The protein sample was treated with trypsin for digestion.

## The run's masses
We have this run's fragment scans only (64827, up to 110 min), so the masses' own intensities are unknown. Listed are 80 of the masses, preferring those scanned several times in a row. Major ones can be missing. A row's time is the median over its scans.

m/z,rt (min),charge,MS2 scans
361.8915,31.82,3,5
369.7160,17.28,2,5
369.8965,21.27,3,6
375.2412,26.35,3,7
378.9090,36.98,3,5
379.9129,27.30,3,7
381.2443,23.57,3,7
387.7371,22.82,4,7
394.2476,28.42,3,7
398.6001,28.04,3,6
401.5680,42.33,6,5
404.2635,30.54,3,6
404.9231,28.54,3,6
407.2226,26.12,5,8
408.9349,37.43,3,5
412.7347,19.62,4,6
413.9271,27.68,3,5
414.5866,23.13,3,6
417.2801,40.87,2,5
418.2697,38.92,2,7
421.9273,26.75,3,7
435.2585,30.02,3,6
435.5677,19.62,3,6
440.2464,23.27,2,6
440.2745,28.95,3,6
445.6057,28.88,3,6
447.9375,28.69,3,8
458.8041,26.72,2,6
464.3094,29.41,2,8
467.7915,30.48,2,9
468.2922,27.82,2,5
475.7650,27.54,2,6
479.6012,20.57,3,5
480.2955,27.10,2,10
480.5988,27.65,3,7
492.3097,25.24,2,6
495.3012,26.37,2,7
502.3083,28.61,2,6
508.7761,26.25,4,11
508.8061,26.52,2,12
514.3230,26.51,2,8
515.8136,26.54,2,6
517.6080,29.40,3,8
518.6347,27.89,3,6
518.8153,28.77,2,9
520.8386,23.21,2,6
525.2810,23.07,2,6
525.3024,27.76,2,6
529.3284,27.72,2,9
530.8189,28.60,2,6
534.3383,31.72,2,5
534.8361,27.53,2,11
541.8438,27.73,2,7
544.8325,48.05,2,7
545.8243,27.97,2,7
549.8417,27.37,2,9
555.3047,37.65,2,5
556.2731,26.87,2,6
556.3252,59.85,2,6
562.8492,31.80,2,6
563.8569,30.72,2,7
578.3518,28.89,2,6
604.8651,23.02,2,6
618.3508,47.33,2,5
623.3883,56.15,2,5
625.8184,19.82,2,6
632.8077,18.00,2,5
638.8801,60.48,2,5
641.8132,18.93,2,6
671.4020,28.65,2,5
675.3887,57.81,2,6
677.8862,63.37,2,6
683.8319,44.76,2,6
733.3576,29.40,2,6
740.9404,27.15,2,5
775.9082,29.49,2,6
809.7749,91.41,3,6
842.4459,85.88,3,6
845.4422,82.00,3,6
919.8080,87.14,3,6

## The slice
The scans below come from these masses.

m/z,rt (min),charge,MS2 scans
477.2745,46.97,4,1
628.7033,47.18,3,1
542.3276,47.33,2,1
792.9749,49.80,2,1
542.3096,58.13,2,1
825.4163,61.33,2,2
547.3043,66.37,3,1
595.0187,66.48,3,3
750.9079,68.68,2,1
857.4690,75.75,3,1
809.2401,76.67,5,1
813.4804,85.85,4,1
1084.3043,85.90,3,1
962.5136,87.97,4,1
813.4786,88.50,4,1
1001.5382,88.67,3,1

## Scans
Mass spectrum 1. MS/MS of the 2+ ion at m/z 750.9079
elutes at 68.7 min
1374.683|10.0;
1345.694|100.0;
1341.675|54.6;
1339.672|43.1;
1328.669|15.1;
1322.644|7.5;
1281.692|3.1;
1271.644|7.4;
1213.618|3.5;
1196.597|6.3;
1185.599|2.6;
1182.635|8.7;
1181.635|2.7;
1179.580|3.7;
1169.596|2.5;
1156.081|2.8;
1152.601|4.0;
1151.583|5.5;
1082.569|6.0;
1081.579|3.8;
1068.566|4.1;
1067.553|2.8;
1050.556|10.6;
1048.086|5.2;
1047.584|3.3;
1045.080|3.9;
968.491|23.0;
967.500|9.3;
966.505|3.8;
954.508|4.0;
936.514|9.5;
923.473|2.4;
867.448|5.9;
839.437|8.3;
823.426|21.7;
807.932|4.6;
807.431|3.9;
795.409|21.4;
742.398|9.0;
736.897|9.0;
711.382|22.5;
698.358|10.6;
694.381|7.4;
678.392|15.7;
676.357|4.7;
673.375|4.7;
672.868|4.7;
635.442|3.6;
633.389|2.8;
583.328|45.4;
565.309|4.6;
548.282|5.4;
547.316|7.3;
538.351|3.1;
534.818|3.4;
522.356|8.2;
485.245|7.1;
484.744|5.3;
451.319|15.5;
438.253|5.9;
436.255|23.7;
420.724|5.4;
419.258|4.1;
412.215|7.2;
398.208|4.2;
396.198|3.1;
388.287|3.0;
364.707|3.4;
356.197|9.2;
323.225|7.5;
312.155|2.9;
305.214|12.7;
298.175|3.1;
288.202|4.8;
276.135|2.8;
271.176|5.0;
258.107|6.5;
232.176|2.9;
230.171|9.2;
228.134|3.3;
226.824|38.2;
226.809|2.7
Suggested sequence: (tmtpro)-NQFELNYLR (prob. 99%)
Peak assignments: 288.202: y2+; 565.309: y4+; 678.392: y5+; 807.431: y6+; 954.508: y7+; 1082.569: y8+; 419.258: b1+; 547.316: b2+; 694.381: b3+; 823.426: b4+; 936.514: b5+; 1050.556: b6+; 1213.618: b7+; 271.176: y2-NH3+; 548.282: y4-NH3+; 1196.597: b7-NH3+; 742.398: parent-NH3++; 305.214: cleaved tag

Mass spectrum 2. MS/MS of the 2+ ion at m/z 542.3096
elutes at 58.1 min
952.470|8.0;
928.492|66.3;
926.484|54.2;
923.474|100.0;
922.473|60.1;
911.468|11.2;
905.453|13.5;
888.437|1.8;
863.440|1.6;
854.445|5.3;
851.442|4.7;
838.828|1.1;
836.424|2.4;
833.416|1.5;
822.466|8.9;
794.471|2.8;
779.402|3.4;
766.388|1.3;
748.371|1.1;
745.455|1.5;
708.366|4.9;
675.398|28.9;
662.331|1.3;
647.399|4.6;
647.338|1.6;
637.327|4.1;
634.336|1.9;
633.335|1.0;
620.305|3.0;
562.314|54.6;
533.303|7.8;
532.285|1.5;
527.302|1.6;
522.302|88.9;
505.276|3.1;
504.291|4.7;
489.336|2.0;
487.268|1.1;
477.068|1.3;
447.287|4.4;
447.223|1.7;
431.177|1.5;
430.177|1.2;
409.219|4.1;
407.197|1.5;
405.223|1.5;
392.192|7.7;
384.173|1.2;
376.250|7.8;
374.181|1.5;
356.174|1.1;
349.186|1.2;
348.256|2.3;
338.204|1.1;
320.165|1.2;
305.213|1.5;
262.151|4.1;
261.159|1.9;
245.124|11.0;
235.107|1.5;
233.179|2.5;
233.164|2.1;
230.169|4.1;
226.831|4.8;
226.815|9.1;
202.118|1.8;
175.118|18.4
Suggested sequence: (tmtpro)-AADLFSR (prob. 99%)
Peak assignments: 175.118: y1+; 262.151: y2+; 409.219: y3+; 522.302: y4+; 637.327: y5+; 708.366: y6+; 376.250: b1+; 447.287: b2+; 562.314: b3+; 675.398: b4+; 822.466: b5+; 245.124: y2-NH3+; 392.192: y3-NH3+; 504.291: y4-H2O+; 505.276: y4-NH3+; 620.305: y5-NH3+; 348.256: a1+; 647.399: a4+; 794.471: a5+; 533.303: parent-H2O++; 447.223: int(ADLF); 305.213: cleaved tag

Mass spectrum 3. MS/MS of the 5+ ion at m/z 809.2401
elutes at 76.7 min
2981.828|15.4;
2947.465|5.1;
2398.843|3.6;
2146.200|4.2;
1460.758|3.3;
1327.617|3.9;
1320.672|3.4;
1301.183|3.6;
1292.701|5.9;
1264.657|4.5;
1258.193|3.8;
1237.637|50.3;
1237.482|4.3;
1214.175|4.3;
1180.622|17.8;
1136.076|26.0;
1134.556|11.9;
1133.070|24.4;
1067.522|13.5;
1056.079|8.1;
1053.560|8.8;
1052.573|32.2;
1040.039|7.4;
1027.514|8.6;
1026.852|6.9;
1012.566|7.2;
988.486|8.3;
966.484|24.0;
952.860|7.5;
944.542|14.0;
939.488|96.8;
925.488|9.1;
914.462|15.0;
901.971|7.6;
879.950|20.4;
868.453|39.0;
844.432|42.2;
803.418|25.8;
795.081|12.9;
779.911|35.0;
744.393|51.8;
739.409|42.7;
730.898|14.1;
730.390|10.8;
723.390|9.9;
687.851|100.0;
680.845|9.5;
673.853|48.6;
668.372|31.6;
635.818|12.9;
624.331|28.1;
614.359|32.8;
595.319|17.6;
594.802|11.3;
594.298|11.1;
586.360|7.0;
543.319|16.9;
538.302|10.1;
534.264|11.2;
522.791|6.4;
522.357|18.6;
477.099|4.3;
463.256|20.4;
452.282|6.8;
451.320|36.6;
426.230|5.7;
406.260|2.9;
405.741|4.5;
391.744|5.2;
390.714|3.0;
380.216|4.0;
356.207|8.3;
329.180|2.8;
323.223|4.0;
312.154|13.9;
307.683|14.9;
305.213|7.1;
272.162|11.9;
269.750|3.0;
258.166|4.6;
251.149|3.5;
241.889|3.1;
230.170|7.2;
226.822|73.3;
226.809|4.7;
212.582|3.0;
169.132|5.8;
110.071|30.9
Suggested sequence: (tmtpro)-THAPVDFDTAVASTITSHDAGYINK(tmtpro)QLEK(tmtpro) (prob. 90%)
Peak assignments: 451.320: y1+; 1012.566: y12++; 1056.079: y13++; 1292.701: y18++; 406.260: b1+; 543.319: b2+; 272.162: b2++; 614.359: b3+; 307.683: b3++; 356.207: b4++; 405.741: b5++; 925.488: b6+; 463.256: b6++; 594.298: b8++; 966.484: b16++; 1136.076: b19++; 635.818: b9-H2O++; 586.360: a3+; 110.071: imm(H); 305.213: cleaved tag; 594.802: b8++ iso1

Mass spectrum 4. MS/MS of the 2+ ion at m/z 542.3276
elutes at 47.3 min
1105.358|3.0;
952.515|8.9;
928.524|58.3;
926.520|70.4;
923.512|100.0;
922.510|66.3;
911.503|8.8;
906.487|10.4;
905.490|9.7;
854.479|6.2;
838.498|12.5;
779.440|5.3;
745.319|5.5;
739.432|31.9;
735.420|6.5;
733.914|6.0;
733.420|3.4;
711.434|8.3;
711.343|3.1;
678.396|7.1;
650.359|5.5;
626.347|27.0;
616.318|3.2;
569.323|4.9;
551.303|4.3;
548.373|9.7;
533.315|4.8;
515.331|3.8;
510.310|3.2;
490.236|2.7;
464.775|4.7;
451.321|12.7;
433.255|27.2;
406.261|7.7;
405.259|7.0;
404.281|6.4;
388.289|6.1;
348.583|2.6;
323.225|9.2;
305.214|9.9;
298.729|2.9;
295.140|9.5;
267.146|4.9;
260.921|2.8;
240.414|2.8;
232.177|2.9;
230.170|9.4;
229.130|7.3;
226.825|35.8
Suggested sequence: (tmtpro)-TYGIVAR (prob. 98%)
Peak assignments: 515.331: y5+; 678.396: y6+; 406.261: b1+; 569.323: b2+; 626.347: b3+; 739.432: b4+; 838.498: b5+; 229.130: y2-NH3+; 711.434: a4+; 533.315: parent-H2O++; 305.214: cleaved tag

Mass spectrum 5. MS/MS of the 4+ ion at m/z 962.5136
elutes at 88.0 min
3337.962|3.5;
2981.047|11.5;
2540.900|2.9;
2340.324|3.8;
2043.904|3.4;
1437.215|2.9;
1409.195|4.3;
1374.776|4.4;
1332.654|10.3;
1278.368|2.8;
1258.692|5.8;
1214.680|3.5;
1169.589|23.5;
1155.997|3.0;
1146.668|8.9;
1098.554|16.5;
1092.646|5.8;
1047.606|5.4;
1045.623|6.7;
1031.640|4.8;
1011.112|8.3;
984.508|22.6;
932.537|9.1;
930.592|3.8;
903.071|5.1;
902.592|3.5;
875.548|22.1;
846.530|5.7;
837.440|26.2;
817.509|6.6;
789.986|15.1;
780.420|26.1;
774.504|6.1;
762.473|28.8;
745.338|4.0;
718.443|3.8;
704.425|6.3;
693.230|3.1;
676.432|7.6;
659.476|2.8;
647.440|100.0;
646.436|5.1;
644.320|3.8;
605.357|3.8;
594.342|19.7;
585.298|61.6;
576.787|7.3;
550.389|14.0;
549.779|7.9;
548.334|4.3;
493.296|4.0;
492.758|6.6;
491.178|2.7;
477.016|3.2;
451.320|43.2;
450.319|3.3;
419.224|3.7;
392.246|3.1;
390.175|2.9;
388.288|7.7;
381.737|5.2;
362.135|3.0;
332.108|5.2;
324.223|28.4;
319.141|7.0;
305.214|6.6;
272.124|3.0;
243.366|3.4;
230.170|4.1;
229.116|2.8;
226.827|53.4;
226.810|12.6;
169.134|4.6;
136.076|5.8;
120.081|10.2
Suggested sequence: (tmtpro)-STTWGFNAYSDEYTDLIK(tmtpro)DGVIDPVK(tmtpro) (prob. 99%)
Peak assignments: 451.320: y1+; 550.389: y2+; 647.440: y3+; 324.223: y3++; 762.473: y4+; 381.737: y4++; 875.548: y5+; 1031.640: y7+; 1146.668: y8+; 789.986: y9++; 846.530: y10++; 903.071: y11++; 1011.112: y13++; 1092.646: y14++; 1214.680: y16++; 392.246: b1+; 493.296: b2+; 594.342: b3+; 780.420: b4+; 837.440: b5+; 984.508: b6+; 1098.554: b7+; 1169.589: b8+; 1332.654: b9+; 1437.215: b20++; 229.116: int(DL); 272.124: int(DGV); 319.141: int(GFN); 332.108: int(SDE); 390.175: int(GFNA); 548.334: int(K(tmtpro)D); 605.357: int(K(tmtpro)DG); 659.476: int(LIK(tmtpro)); 704.425: int(K(tmtpro)DGV); 718.443: int(IK(tmtpro)DG); 774.504: int(DLIK(tmtpro)); 120.081: imm(F); 136.076: imm(Y); 305.214: cleaved tag

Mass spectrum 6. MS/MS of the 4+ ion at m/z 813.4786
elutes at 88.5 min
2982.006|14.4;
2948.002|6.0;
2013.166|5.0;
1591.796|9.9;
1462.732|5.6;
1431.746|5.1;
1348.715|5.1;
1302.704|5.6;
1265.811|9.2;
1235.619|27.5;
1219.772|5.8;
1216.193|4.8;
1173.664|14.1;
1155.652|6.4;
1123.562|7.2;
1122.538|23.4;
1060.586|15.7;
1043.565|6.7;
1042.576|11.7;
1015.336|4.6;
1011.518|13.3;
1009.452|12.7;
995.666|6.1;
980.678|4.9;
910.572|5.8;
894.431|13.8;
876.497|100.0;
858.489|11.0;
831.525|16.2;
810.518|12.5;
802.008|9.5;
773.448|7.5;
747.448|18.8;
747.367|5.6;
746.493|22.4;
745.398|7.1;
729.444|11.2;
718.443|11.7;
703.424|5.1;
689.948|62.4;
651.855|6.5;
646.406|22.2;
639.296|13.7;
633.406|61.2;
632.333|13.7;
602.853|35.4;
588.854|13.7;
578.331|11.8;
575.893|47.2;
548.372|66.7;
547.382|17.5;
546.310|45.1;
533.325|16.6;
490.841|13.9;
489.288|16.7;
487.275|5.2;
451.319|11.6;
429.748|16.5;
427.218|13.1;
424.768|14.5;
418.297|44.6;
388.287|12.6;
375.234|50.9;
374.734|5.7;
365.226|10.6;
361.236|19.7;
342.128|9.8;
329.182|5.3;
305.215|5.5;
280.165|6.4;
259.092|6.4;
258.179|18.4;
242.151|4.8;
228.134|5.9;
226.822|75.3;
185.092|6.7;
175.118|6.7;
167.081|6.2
Suggested sequence: (tmtpro)-IDITEPSIEETVQIIN(deam)GLK(tmtpro)PK(tmtpro) (prob. 99%)
Peak assignments: 451.319: y1+; 548.372: y2+; 980.678: y3+; 490.841: y3++; 547.382: y4++; 575.893: y5++; 1265.811: y6+; 633.406: y6++; 689.948: y7++; 746.493: y8++; 810.518: y9++; 910.572: y11++; 418.297: b1+; 533.325: b2+; 646.406: b3+; 747.448: b4+; 876.497: b5+; 1060.586: b7+; 1173.664: b8+; 1302.704: b9+; 1431.746: b10+; 802.008: y9-NH3++; 729.444: b4-H2O+; 858.489: b5-H2O+; 1042.576: b7-H2O+; 1155.652: b8-H2O+; 167.081: int(PS-H2O); 185.092: int(PS); 228.134: int(VQ); 242.151: int(QI); 259.092: int(EE); 329.182: int(TVQ); 427.218: int(EPSI); 718.443: int(N(deam)GLK(tmtpro)); 305.215: cleaved tag

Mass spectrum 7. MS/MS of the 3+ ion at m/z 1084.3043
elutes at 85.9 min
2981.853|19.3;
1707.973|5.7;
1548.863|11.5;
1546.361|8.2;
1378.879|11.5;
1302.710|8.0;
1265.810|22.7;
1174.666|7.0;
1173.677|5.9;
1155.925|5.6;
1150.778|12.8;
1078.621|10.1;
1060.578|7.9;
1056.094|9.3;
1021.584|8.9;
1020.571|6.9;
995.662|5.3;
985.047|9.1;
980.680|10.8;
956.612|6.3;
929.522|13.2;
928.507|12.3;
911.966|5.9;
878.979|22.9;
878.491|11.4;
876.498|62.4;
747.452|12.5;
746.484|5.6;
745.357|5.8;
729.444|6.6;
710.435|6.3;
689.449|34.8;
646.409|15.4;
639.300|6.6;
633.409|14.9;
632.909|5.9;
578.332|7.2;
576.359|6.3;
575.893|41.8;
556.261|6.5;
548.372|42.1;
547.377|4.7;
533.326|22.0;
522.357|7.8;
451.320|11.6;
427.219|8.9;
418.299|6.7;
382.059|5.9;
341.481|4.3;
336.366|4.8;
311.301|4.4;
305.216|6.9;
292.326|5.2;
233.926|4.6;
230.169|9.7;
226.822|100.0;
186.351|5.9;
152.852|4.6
The same neutral mass as scan 6, in a different charge state, but 3 min earlier. The peaks in common include scan 6's y1+, y2+, y3+, y4++, y5++, y6+, y6++ and y8++.
Suggested sequence: (tmtpro)-IDITEPSIEETVQIIN(deam)GLK(tmtpro)PK(tmtpro) (prob. 99%)
Peak assignments: 451.320: y1+; 548.372: y2+; 980.680: y3+; 547.377: y4++; 1150.778: y5+; 575.893: y5++; 1265.810: y6+; 633.409: y6++; 1378.879: y7+; 746.484: y8++; 418.299: b1+; 533.326: b2+; 646.409: b3+; 747.452: b4+; 876.498: b5+; 1060.578: b7+; 1173.677: b8+; 1302.710: b9+; 729.444: b4-H2O+; 1078.621: parent-NH3+++; 427.219: int(EPSI); 556.261: int(PSIEE); 305.216: cleaved tag

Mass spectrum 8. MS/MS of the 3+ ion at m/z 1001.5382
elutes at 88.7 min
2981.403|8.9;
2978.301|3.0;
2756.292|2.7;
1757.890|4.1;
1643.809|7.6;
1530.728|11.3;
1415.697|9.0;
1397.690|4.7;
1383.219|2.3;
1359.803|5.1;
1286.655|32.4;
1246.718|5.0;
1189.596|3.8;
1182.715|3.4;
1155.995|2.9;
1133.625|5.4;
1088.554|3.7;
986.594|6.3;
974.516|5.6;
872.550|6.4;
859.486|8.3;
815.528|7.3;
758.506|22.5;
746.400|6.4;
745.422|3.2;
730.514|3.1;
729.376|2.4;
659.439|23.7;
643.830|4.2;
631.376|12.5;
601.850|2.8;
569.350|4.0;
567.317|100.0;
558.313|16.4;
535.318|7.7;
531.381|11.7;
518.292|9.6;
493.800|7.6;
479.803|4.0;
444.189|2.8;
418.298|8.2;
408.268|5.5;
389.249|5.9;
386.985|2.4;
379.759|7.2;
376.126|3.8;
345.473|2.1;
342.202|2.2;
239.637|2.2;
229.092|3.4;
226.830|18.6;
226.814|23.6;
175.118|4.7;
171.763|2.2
Suggested sequence: (tmtpro)-LLQVGGNM(ox)LLLDEPTNDLDIETLR (prob. 99%)
Peak assignments: 175.118: y1+; 389.249: y3+; 518.292: y4+; 631.376: y5+; 746.400: y6+; 859.486: y7+; 974.516: y8+; 1088.554: y9+; 1189.596: y10+; 1286.655: y11+; 643.830: y11++; 1415.697: y12+; 1530.728: y13+; 1643.809: y14+; 418.298: b1+; 531.381: b2+; 659.439: b3+; 758.506: b4+; 815.528: b5+; 872.550: b6+; 986.594: b7+; 1133.625: b8+; 1246.718: b9+; 1359.803: b10+; 729.376: y6-NH3+; 1397.690: y12-H2O+; 1182.715: b9-CH4SO+; 730.514: a4+; 229.092: int(GGN); 342.202: int(LLD); 376.126: int(GGNM(ox))

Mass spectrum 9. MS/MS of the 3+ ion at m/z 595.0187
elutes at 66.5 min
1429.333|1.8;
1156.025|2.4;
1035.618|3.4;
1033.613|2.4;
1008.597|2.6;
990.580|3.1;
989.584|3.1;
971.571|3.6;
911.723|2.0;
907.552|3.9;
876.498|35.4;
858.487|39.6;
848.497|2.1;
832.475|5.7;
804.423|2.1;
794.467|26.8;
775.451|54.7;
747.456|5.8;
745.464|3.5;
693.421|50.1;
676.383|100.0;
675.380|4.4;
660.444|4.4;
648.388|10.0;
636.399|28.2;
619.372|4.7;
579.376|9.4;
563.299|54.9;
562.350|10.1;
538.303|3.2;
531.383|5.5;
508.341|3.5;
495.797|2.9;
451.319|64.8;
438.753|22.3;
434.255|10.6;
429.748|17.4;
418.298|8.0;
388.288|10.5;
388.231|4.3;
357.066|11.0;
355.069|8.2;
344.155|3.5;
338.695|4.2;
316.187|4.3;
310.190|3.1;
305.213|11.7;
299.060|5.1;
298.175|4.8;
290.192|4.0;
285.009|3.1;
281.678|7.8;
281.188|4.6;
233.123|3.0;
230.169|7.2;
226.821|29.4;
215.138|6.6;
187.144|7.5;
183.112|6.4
Suggested sequence: (tmtpro)-EELVTLTGGQK(tmtpro) (prob. 99%)
Peak assignments: 451.319: y1+; 579.376: y2+; 290.192: y2++; 636.399: y3+; 693.421: y4+; 794.467: y5+; 907.552: y6+; 1008.597: y7+; 434.255: b1+; 563.299: b2+; 676.383: b3+; 775.451: b4+; 876.498: b5+; 989.584: b6+; 562.350: y2-NH3+; 281.678: y2-NH3++; 619.372: y3-NH3+; 310.190: y3-NH3++; 990.580: y7-H2O+; 495.797: y7-H2O++; 858.487: b5-H2O+; 971.571: b6-H2O+; 648.388: a3+; 747.456: a4+; 187.144: int(TL-CO); 215.138: int(TL); 298.175: int(TLT-H2O); 316.187: int(TLT); 344.155: int(TGGQ); 305.213: cleaved tag

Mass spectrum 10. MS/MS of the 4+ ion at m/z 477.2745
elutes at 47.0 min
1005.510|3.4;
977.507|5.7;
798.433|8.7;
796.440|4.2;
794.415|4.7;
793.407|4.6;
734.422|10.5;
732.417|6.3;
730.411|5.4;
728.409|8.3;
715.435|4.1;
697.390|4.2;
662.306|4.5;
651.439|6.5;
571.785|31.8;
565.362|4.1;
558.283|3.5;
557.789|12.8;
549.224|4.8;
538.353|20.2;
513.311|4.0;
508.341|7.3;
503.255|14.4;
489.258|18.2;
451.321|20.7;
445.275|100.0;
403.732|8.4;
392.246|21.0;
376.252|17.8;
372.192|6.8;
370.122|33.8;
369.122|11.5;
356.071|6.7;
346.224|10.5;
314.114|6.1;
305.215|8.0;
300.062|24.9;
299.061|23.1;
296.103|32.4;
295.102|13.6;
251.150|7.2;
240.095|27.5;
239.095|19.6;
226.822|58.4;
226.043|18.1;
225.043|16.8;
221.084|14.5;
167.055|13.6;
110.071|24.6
Suggested sequence: (tmtpro)-AHGGENIHIISK(tmtpro) and a sodium ion in place of a proton (+21.982 Da), position not fixed by the fragments (prob. 90%)
Peak assignments: 451.321: y1+; 538.353: y2+; 651.439: y3+; 697.390: y10++; 376.252: b1+; 513.311: b2+; 1005.510: b7+; 503.255: b7++; 571.785: b8++; 977.507: a7+; 110.071: imm(H); 305.215: cleaved tag

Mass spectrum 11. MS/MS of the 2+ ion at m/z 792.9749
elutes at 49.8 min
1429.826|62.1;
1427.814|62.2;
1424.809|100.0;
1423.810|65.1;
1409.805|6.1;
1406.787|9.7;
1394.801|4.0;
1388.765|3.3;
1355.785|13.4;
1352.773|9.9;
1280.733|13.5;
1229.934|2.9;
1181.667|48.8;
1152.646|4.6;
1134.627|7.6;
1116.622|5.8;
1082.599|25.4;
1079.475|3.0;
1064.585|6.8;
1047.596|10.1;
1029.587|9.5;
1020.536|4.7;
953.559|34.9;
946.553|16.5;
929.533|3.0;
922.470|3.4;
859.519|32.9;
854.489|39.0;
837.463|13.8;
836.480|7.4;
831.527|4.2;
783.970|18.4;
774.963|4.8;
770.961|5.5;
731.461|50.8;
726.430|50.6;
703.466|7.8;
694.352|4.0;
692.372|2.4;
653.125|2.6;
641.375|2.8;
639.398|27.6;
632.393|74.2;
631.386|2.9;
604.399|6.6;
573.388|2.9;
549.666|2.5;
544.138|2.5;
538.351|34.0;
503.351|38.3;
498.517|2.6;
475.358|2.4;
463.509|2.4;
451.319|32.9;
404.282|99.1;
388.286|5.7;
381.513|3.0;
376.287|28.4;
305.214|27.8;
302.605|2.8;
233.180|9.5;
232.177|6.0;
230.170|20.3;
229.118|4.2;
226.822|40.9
Suggested sequence: (tmtpro)-VVEVQSTSK(tmtpro) (prob. 99%)
Peak assignments: 451.319: y1+; 538.351: y2+; 639.398: y3+; 726.430: y4+; 854.489: y5+; 953.559: y6+; 1082.599: y7+; 1181.667: y8+; 404.282: b1+; 503.351: b2+; 632.393: b3+; 731.461: b4+; 859.519: b5+; 946.553: b6+; 1047.596: b7+; 1134.627: b8+; 836.480: y5-H2O+; 837.463: y5-NH3+; 1064.585: y7-H2O+; 929.533: b6-NH3+; 1029.587: b7-H2O+; 1116.622: b8-H2O+; 376.287: a1+; 475.358: a2+; 604.399: a3+; 703.466: a4+; 831.527: a5+; 783.970: parent-H2O++; 229.118: int(VE); 305.214: cleaved tag

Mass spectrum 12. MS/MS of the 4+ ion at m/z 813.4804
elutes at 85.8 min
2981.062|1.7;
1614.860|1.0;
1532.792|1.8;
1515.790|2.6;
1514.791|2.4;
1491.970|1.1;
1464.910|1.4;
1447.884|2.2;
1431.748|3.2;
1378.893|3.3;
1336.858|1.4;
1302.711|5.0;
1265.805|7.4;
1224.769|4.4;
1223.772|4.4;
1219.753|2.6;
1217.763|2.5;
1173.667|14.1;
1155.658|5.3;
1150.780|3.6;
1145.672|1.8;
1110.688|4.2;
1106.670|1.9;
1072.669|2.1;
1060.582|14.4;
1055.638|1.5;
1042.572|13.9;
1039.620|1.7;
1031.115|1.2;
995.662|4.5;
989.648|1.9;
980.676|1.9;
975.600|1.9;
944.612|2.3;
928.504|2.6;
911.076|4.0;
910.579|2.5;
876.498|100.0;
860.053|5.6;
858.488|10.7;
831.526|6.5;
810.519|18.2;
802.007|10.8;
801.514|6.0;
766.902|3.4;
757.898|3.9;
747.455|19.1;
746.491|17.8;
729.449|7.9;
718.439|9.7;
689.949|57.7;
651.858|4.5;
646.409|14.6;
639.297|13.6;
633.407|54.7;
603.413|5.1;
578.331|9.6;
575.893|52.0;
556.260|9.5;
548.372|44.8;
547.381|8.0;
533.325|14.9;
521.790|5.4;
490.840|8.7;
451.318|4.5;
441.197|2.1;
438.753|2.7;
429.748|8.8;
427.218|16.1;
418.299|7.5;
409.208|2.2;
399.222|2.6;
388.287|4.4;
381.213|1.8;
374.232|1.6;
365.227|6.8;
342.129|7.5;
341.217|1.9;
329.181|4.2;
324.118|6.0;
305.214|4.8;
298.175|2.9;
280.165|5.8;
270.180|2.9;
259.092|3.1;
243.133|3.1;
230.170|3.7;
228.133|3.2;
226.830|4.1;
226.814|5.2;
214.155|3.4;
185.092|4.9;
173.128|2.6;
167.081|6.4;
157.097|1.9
Same neutral mass as scan 7, in a different charge state and at about the same time. The peaks in common include scan 7's y3+, y4++, y5+, y5++, y6+, y6++, y7+ and y8++.
Suggested sequence: (tmtpro)-IDITEPSIEETVQIIN(deam)GLK(tmtpro)PK(tmtpro) (prob. 99%)
Peak assignments: 451.318: y1+; 548.372: y2+; 980.676: y3+; 490.840: y3++; 547.381: y4++; 1150.780: y5+; 575.893: y5++; 1265.805: y6+; 633.407: y6++; 1378.893: y7+; 689.949: y7++; 1491.970: y8+; 746.491: y8++; 810.519: y9++; 860.053: y10++; 910.579: y11++; 1039.620: y13++; 418.299: b1+; 533.325: b2+; 646.409: b3+; 747.455: b4+; 876.498: b5+; 1060.582: b7+; 1173.667: b8+; 1302.711: b9+; 1431.748: b10+; 1532.792: b11+; 802.007: y9-NH3++; 1031.115: y13-NH3++; 729.449: b4-H2O+; 858.488: b5-H2O+; 1042.572: b7-H2O+; 1155.658: b8-H2O+; 1514.791: b11-H2O+; 1145.672: a8+; 157.097: int(PS-CO); 167.081: int(PS-H2O); 185.092: int(PS); 228.133: int(VQ); 243.133: int(IE); 259.092: int(EE); 280.165: int(PSI-H2O); 298.175: int(PSI); 329.181: int(TVQ); 341.217: int(VQI); 399.222: int(IIN(deam)G); 427.218: int(EPSI); 556.260: int(PSIEE); 603.413: int(GLK(tmtpro)); 718.439: int(N(deam)GLK(tmtpro)); 305.214: cleaved tag; 911.076: y11++ iso1; 1515.790: b11-H2O+ iso1

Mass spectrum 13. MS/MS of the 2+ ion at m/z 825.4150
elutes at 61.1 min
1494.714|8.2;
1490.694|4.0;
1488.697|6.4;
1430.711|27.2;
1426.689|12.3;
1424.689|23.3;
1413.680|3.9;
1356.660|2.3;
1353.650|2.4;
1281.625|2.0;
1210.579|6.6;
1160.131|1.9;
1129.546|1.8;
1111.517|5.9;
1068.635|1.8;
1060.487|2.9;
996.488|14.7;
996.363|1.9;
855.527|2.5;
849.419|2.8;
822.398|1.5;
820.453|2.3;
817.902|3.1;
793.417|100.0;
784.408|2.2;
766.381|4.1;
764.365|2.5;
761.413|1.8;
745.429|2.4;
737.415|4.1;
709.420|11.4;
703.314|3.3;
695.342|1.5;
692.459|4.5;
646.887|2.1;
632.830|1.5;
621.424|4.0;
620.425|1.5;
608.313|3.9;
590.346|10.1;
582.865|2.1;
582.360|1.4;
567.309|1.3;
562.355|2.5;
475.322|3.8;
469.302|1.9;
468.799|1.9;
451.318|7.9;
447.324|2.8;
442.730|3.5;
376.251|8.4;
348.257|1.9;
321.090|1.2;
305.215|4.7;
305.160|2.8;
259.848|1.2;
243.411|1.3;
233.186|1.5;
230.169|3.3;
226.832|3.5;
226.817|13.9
Suggested sequence: (tmtpro)-AVDFM(ox)ASSQAFR (prob. 90%)
Peak assignments: 608.313: y5+; 695.342: y6+; 766.381: y7+; 1060.487: y9+; 376.251: b1+; 475.322: b2+; 590.346: b3+; 737.415: b4+; 1129.546: b8+; 305.160: y2-NH3+; 849.419: y8-CH4SO+; 996.488: y9-CH4SO+; 1111.517: y10-CH4SO+; 1210.579: y11-CH4SO+; 820.453: b5-CH4SO+; 348.257: a1+; 447.324: a2+; 562.355: a3+; 709.420: a4+; 793.417: parent-CH4SO++; 305.215: cleaved tag

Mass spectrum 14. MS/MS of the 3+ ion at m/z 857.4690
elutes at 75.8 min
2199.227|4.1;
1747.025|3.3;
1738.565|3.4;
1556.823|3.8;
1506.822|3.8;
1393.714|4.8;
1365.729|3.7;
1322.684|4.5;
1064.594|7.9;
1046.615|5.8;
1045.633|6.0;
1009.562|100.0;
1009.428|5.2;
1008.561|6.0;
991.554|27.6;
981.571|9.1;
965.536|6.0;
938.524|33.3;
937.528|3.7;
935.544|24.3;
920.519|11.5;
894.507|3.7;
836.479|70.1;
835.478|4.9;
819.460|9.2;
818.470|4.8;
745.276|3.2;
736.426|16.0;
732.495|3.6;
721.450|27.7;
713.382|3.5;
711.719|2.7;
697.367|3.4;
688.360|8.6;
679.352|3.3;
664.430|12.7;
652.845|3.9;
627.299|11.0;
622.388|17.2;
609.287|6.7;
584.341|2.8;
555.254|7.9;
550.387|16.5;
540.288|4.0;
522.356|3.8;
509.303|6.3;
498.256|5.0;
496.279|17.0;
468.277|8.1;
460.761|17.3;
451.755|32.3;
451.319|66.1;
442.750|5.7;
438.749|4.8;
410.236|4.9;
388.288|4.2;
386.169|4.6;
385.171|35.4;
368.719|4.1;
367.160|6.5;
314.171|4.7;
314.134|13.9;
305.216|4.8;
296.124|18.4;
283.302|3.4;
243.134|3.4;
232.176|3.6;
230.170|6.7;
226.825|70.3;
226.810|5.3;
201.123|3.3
Suggested sequence: (tmtpro)-FGINTTAPSEALEVN(deam)GNVK(tmtpro) (prob. 99%)
Peak assignments: 451.319: y1+; 550.387: y2+; 664.430: y3+; 721.450: y4+; 836.479: y5+; 935.544: y6+; 468.277: y6++; 1064.594: y7+; 509.303: b2+; 622.388: b3+; 736.426: b4+; 938.524: b6+; 1009.562: b7+; 1322.684: b10+; 1393.714: b11+; 1506.822: b12+; 819.460: b5-H2O+; 920.519: b6-H2O+; 991.554: b7-H2O+; 981.571: a7+; 1365.729: a11+; 243.134: int(LE); 296.124: int(PSE-H2O); 314.134: int(PSE); 314.171: int(EAL); 385.171: int(APSE); 386.169: int(VN(deam)GN); 498.256: int(PSEAL); 627.299: int(PSEALE); 305.216: cleaved tag

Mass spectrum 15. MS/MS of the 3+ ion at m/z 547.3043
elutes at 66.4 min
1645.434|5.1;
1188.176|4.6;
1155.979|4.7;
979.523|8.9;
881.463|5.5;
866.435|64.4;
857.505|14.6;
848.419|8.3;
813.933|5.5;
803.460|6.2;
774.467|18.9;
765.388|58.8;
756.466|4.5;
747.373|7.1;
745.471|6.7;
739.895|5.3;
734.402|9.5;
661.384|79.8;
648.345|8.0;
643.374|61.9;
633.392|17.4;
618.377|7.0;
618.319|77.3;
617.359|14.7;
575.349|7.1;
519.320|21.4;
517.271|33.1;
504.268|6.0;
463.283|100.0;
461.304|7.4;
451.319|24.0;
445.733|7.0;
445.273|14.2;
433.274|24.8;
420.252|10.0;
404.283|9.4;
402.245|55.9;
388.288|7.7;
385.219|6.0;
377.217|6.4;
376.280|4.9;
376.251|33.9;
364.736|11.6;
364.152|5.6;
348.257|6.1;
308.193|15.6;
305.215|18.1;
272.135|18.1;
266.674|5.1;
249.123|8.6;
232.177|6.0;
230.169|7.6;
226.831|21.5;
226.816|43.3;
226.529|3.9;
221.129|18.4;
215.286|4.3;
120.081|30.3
Suggested sequence: (tmtpro)-ASPTLTFTDINR (prob. 99%)
Peak assignments: 402.245: y3+; 517.271: y4+; 618.319: y5+; 765.388: y6+; 866.435: y7+; 979.523: y8+; 376.251: b1+; 463.283: b2+; 661.384: b4+; 774.467: b5+; 272.135: y2-NH3+; 385.219: y3-NH3+; 747.373: y6-H2O+; 848.419: y7-H2O+; 445.273: b2-H2O+; 643.374: b4-H2O+; 857.505: b6-H2O+; 348.257: a1+; 633.392: a4+; 221.129: int(TF-CO); 249.123: int(TF); 364.152: int(FTD); 120.081: imm(F); 305.215: cleaved tag

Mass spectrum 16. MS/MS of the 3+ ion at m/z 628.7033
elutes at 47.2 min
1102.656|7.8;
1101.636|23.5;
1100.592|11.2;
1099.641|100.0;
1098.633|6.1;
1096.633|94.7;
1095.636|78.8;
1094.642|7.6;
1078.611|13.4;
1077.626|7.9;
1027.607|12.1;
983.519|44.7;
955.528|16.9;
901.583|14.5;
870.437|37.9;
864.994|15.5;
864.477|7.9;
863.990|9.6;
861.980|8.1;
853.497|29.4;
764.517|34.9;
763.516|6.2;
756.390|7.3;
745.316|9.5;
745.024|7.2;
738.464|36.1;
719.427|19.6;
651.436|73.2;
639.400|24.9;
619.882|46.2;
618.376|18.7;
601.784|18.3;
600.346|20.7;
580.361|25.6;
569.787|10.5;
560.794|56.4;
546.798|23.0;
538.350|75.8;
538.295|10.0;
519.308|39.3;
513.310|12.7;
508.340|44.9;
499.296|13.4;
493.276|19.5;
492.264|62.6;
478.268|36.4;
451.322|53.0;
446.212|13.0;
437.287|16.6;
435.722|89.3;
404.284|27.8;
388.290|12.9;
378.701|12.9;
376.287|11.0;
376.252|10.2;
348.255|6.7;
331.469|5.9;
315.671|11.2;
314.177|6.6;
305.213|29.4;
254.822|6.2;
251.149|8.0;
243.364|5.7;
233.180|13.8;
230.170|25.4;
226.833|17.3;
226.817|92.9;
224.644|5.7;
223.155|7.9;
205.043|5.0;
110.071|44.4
Against scan 10, the neutral mass is about 21.98 Da lighter. The peaks in common include scan 10's b1+, b2+, y1+, y2+ and y3+. Shifted by that mass, divided by the ion's charge: that scan's b7+ to 983.519, b7++ to 492.264, b8++ to 560.794.
Suggested sequence: (tmtpro)-AHGGENIHIISK(tmtpro) (prob. 99%)
Peak assignments: 451.322: y1+; 538.350: y2+; 651.436: y3+; 764.517: y4+; 901.583: y5+; 376.252: b1+; 513.310: b2+; 314.177: b4++; 756.390: b5+; 378.701: b5++; 870.437: b6+; 435.722: b6++; 983.519: b7+; 492.264: b7++; 560.794: b8++; 348.255: a1+; 955.528: a7+; 110.071: imm(H); 305.213: cleaved tag

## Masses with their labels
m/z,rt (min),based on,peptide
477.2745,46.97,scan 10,(tmtpro)-AHGGENIHIISK(tmtpro) with a sodium ion in place of a proton (+21.982 Da); the site is not settled
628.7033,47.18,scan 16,(tmtpro)-AHGGENIHIISK(tmtpro)
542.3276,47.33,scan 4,(tmtpro)-TYGIVAR
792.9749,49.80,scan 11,(tmtpro)-VVEVQSTSK(tmtpro)
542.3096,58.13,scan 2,(tmtpro)-AADLFSR
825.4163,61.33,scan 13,(tmtpro)-AVDFM(ox)ASSQAFR
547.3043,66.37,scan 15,(tmtpro)-ASPTLTFTDINR
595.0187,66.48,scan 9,(tmtpro)-EELVTLTGGQK(tmtpro)
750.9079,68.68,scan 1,(tmtpro)-NQFELNYLR
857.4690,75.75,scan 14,(tmtpro)-FGINTTAPSEALEVN(deam)GNVK(tmtpro)
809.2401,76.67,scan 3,(tmtpro)-THAPVDFDTAVASTITSHDAGYINK(tmtpro)QLEK(tmtpro)
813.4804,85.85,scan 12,(tmtpro)-IDITEPSIEETVQIIN(deam)GLK(tmtpro)PK(tmtpro)
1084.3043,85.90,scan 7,(tmtpro)-IDITEPSIEETVQIIN(deam)GLK(tmtpro)PK(tmtpro)
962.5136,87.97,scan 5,(tmtpro)-STTWGFNAYSDEYTDLIK(tmtpro)DGVIDPVK(tmtpro)
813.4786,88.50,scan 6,(tmtpro)-IDITEPSIEETVQIIN(deam)GLK(tmtpro)PK(tmtpro)
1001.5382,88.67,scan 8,(tmtpro)-LLQVGGNM(ox)LLLDEPTNDLDIETLR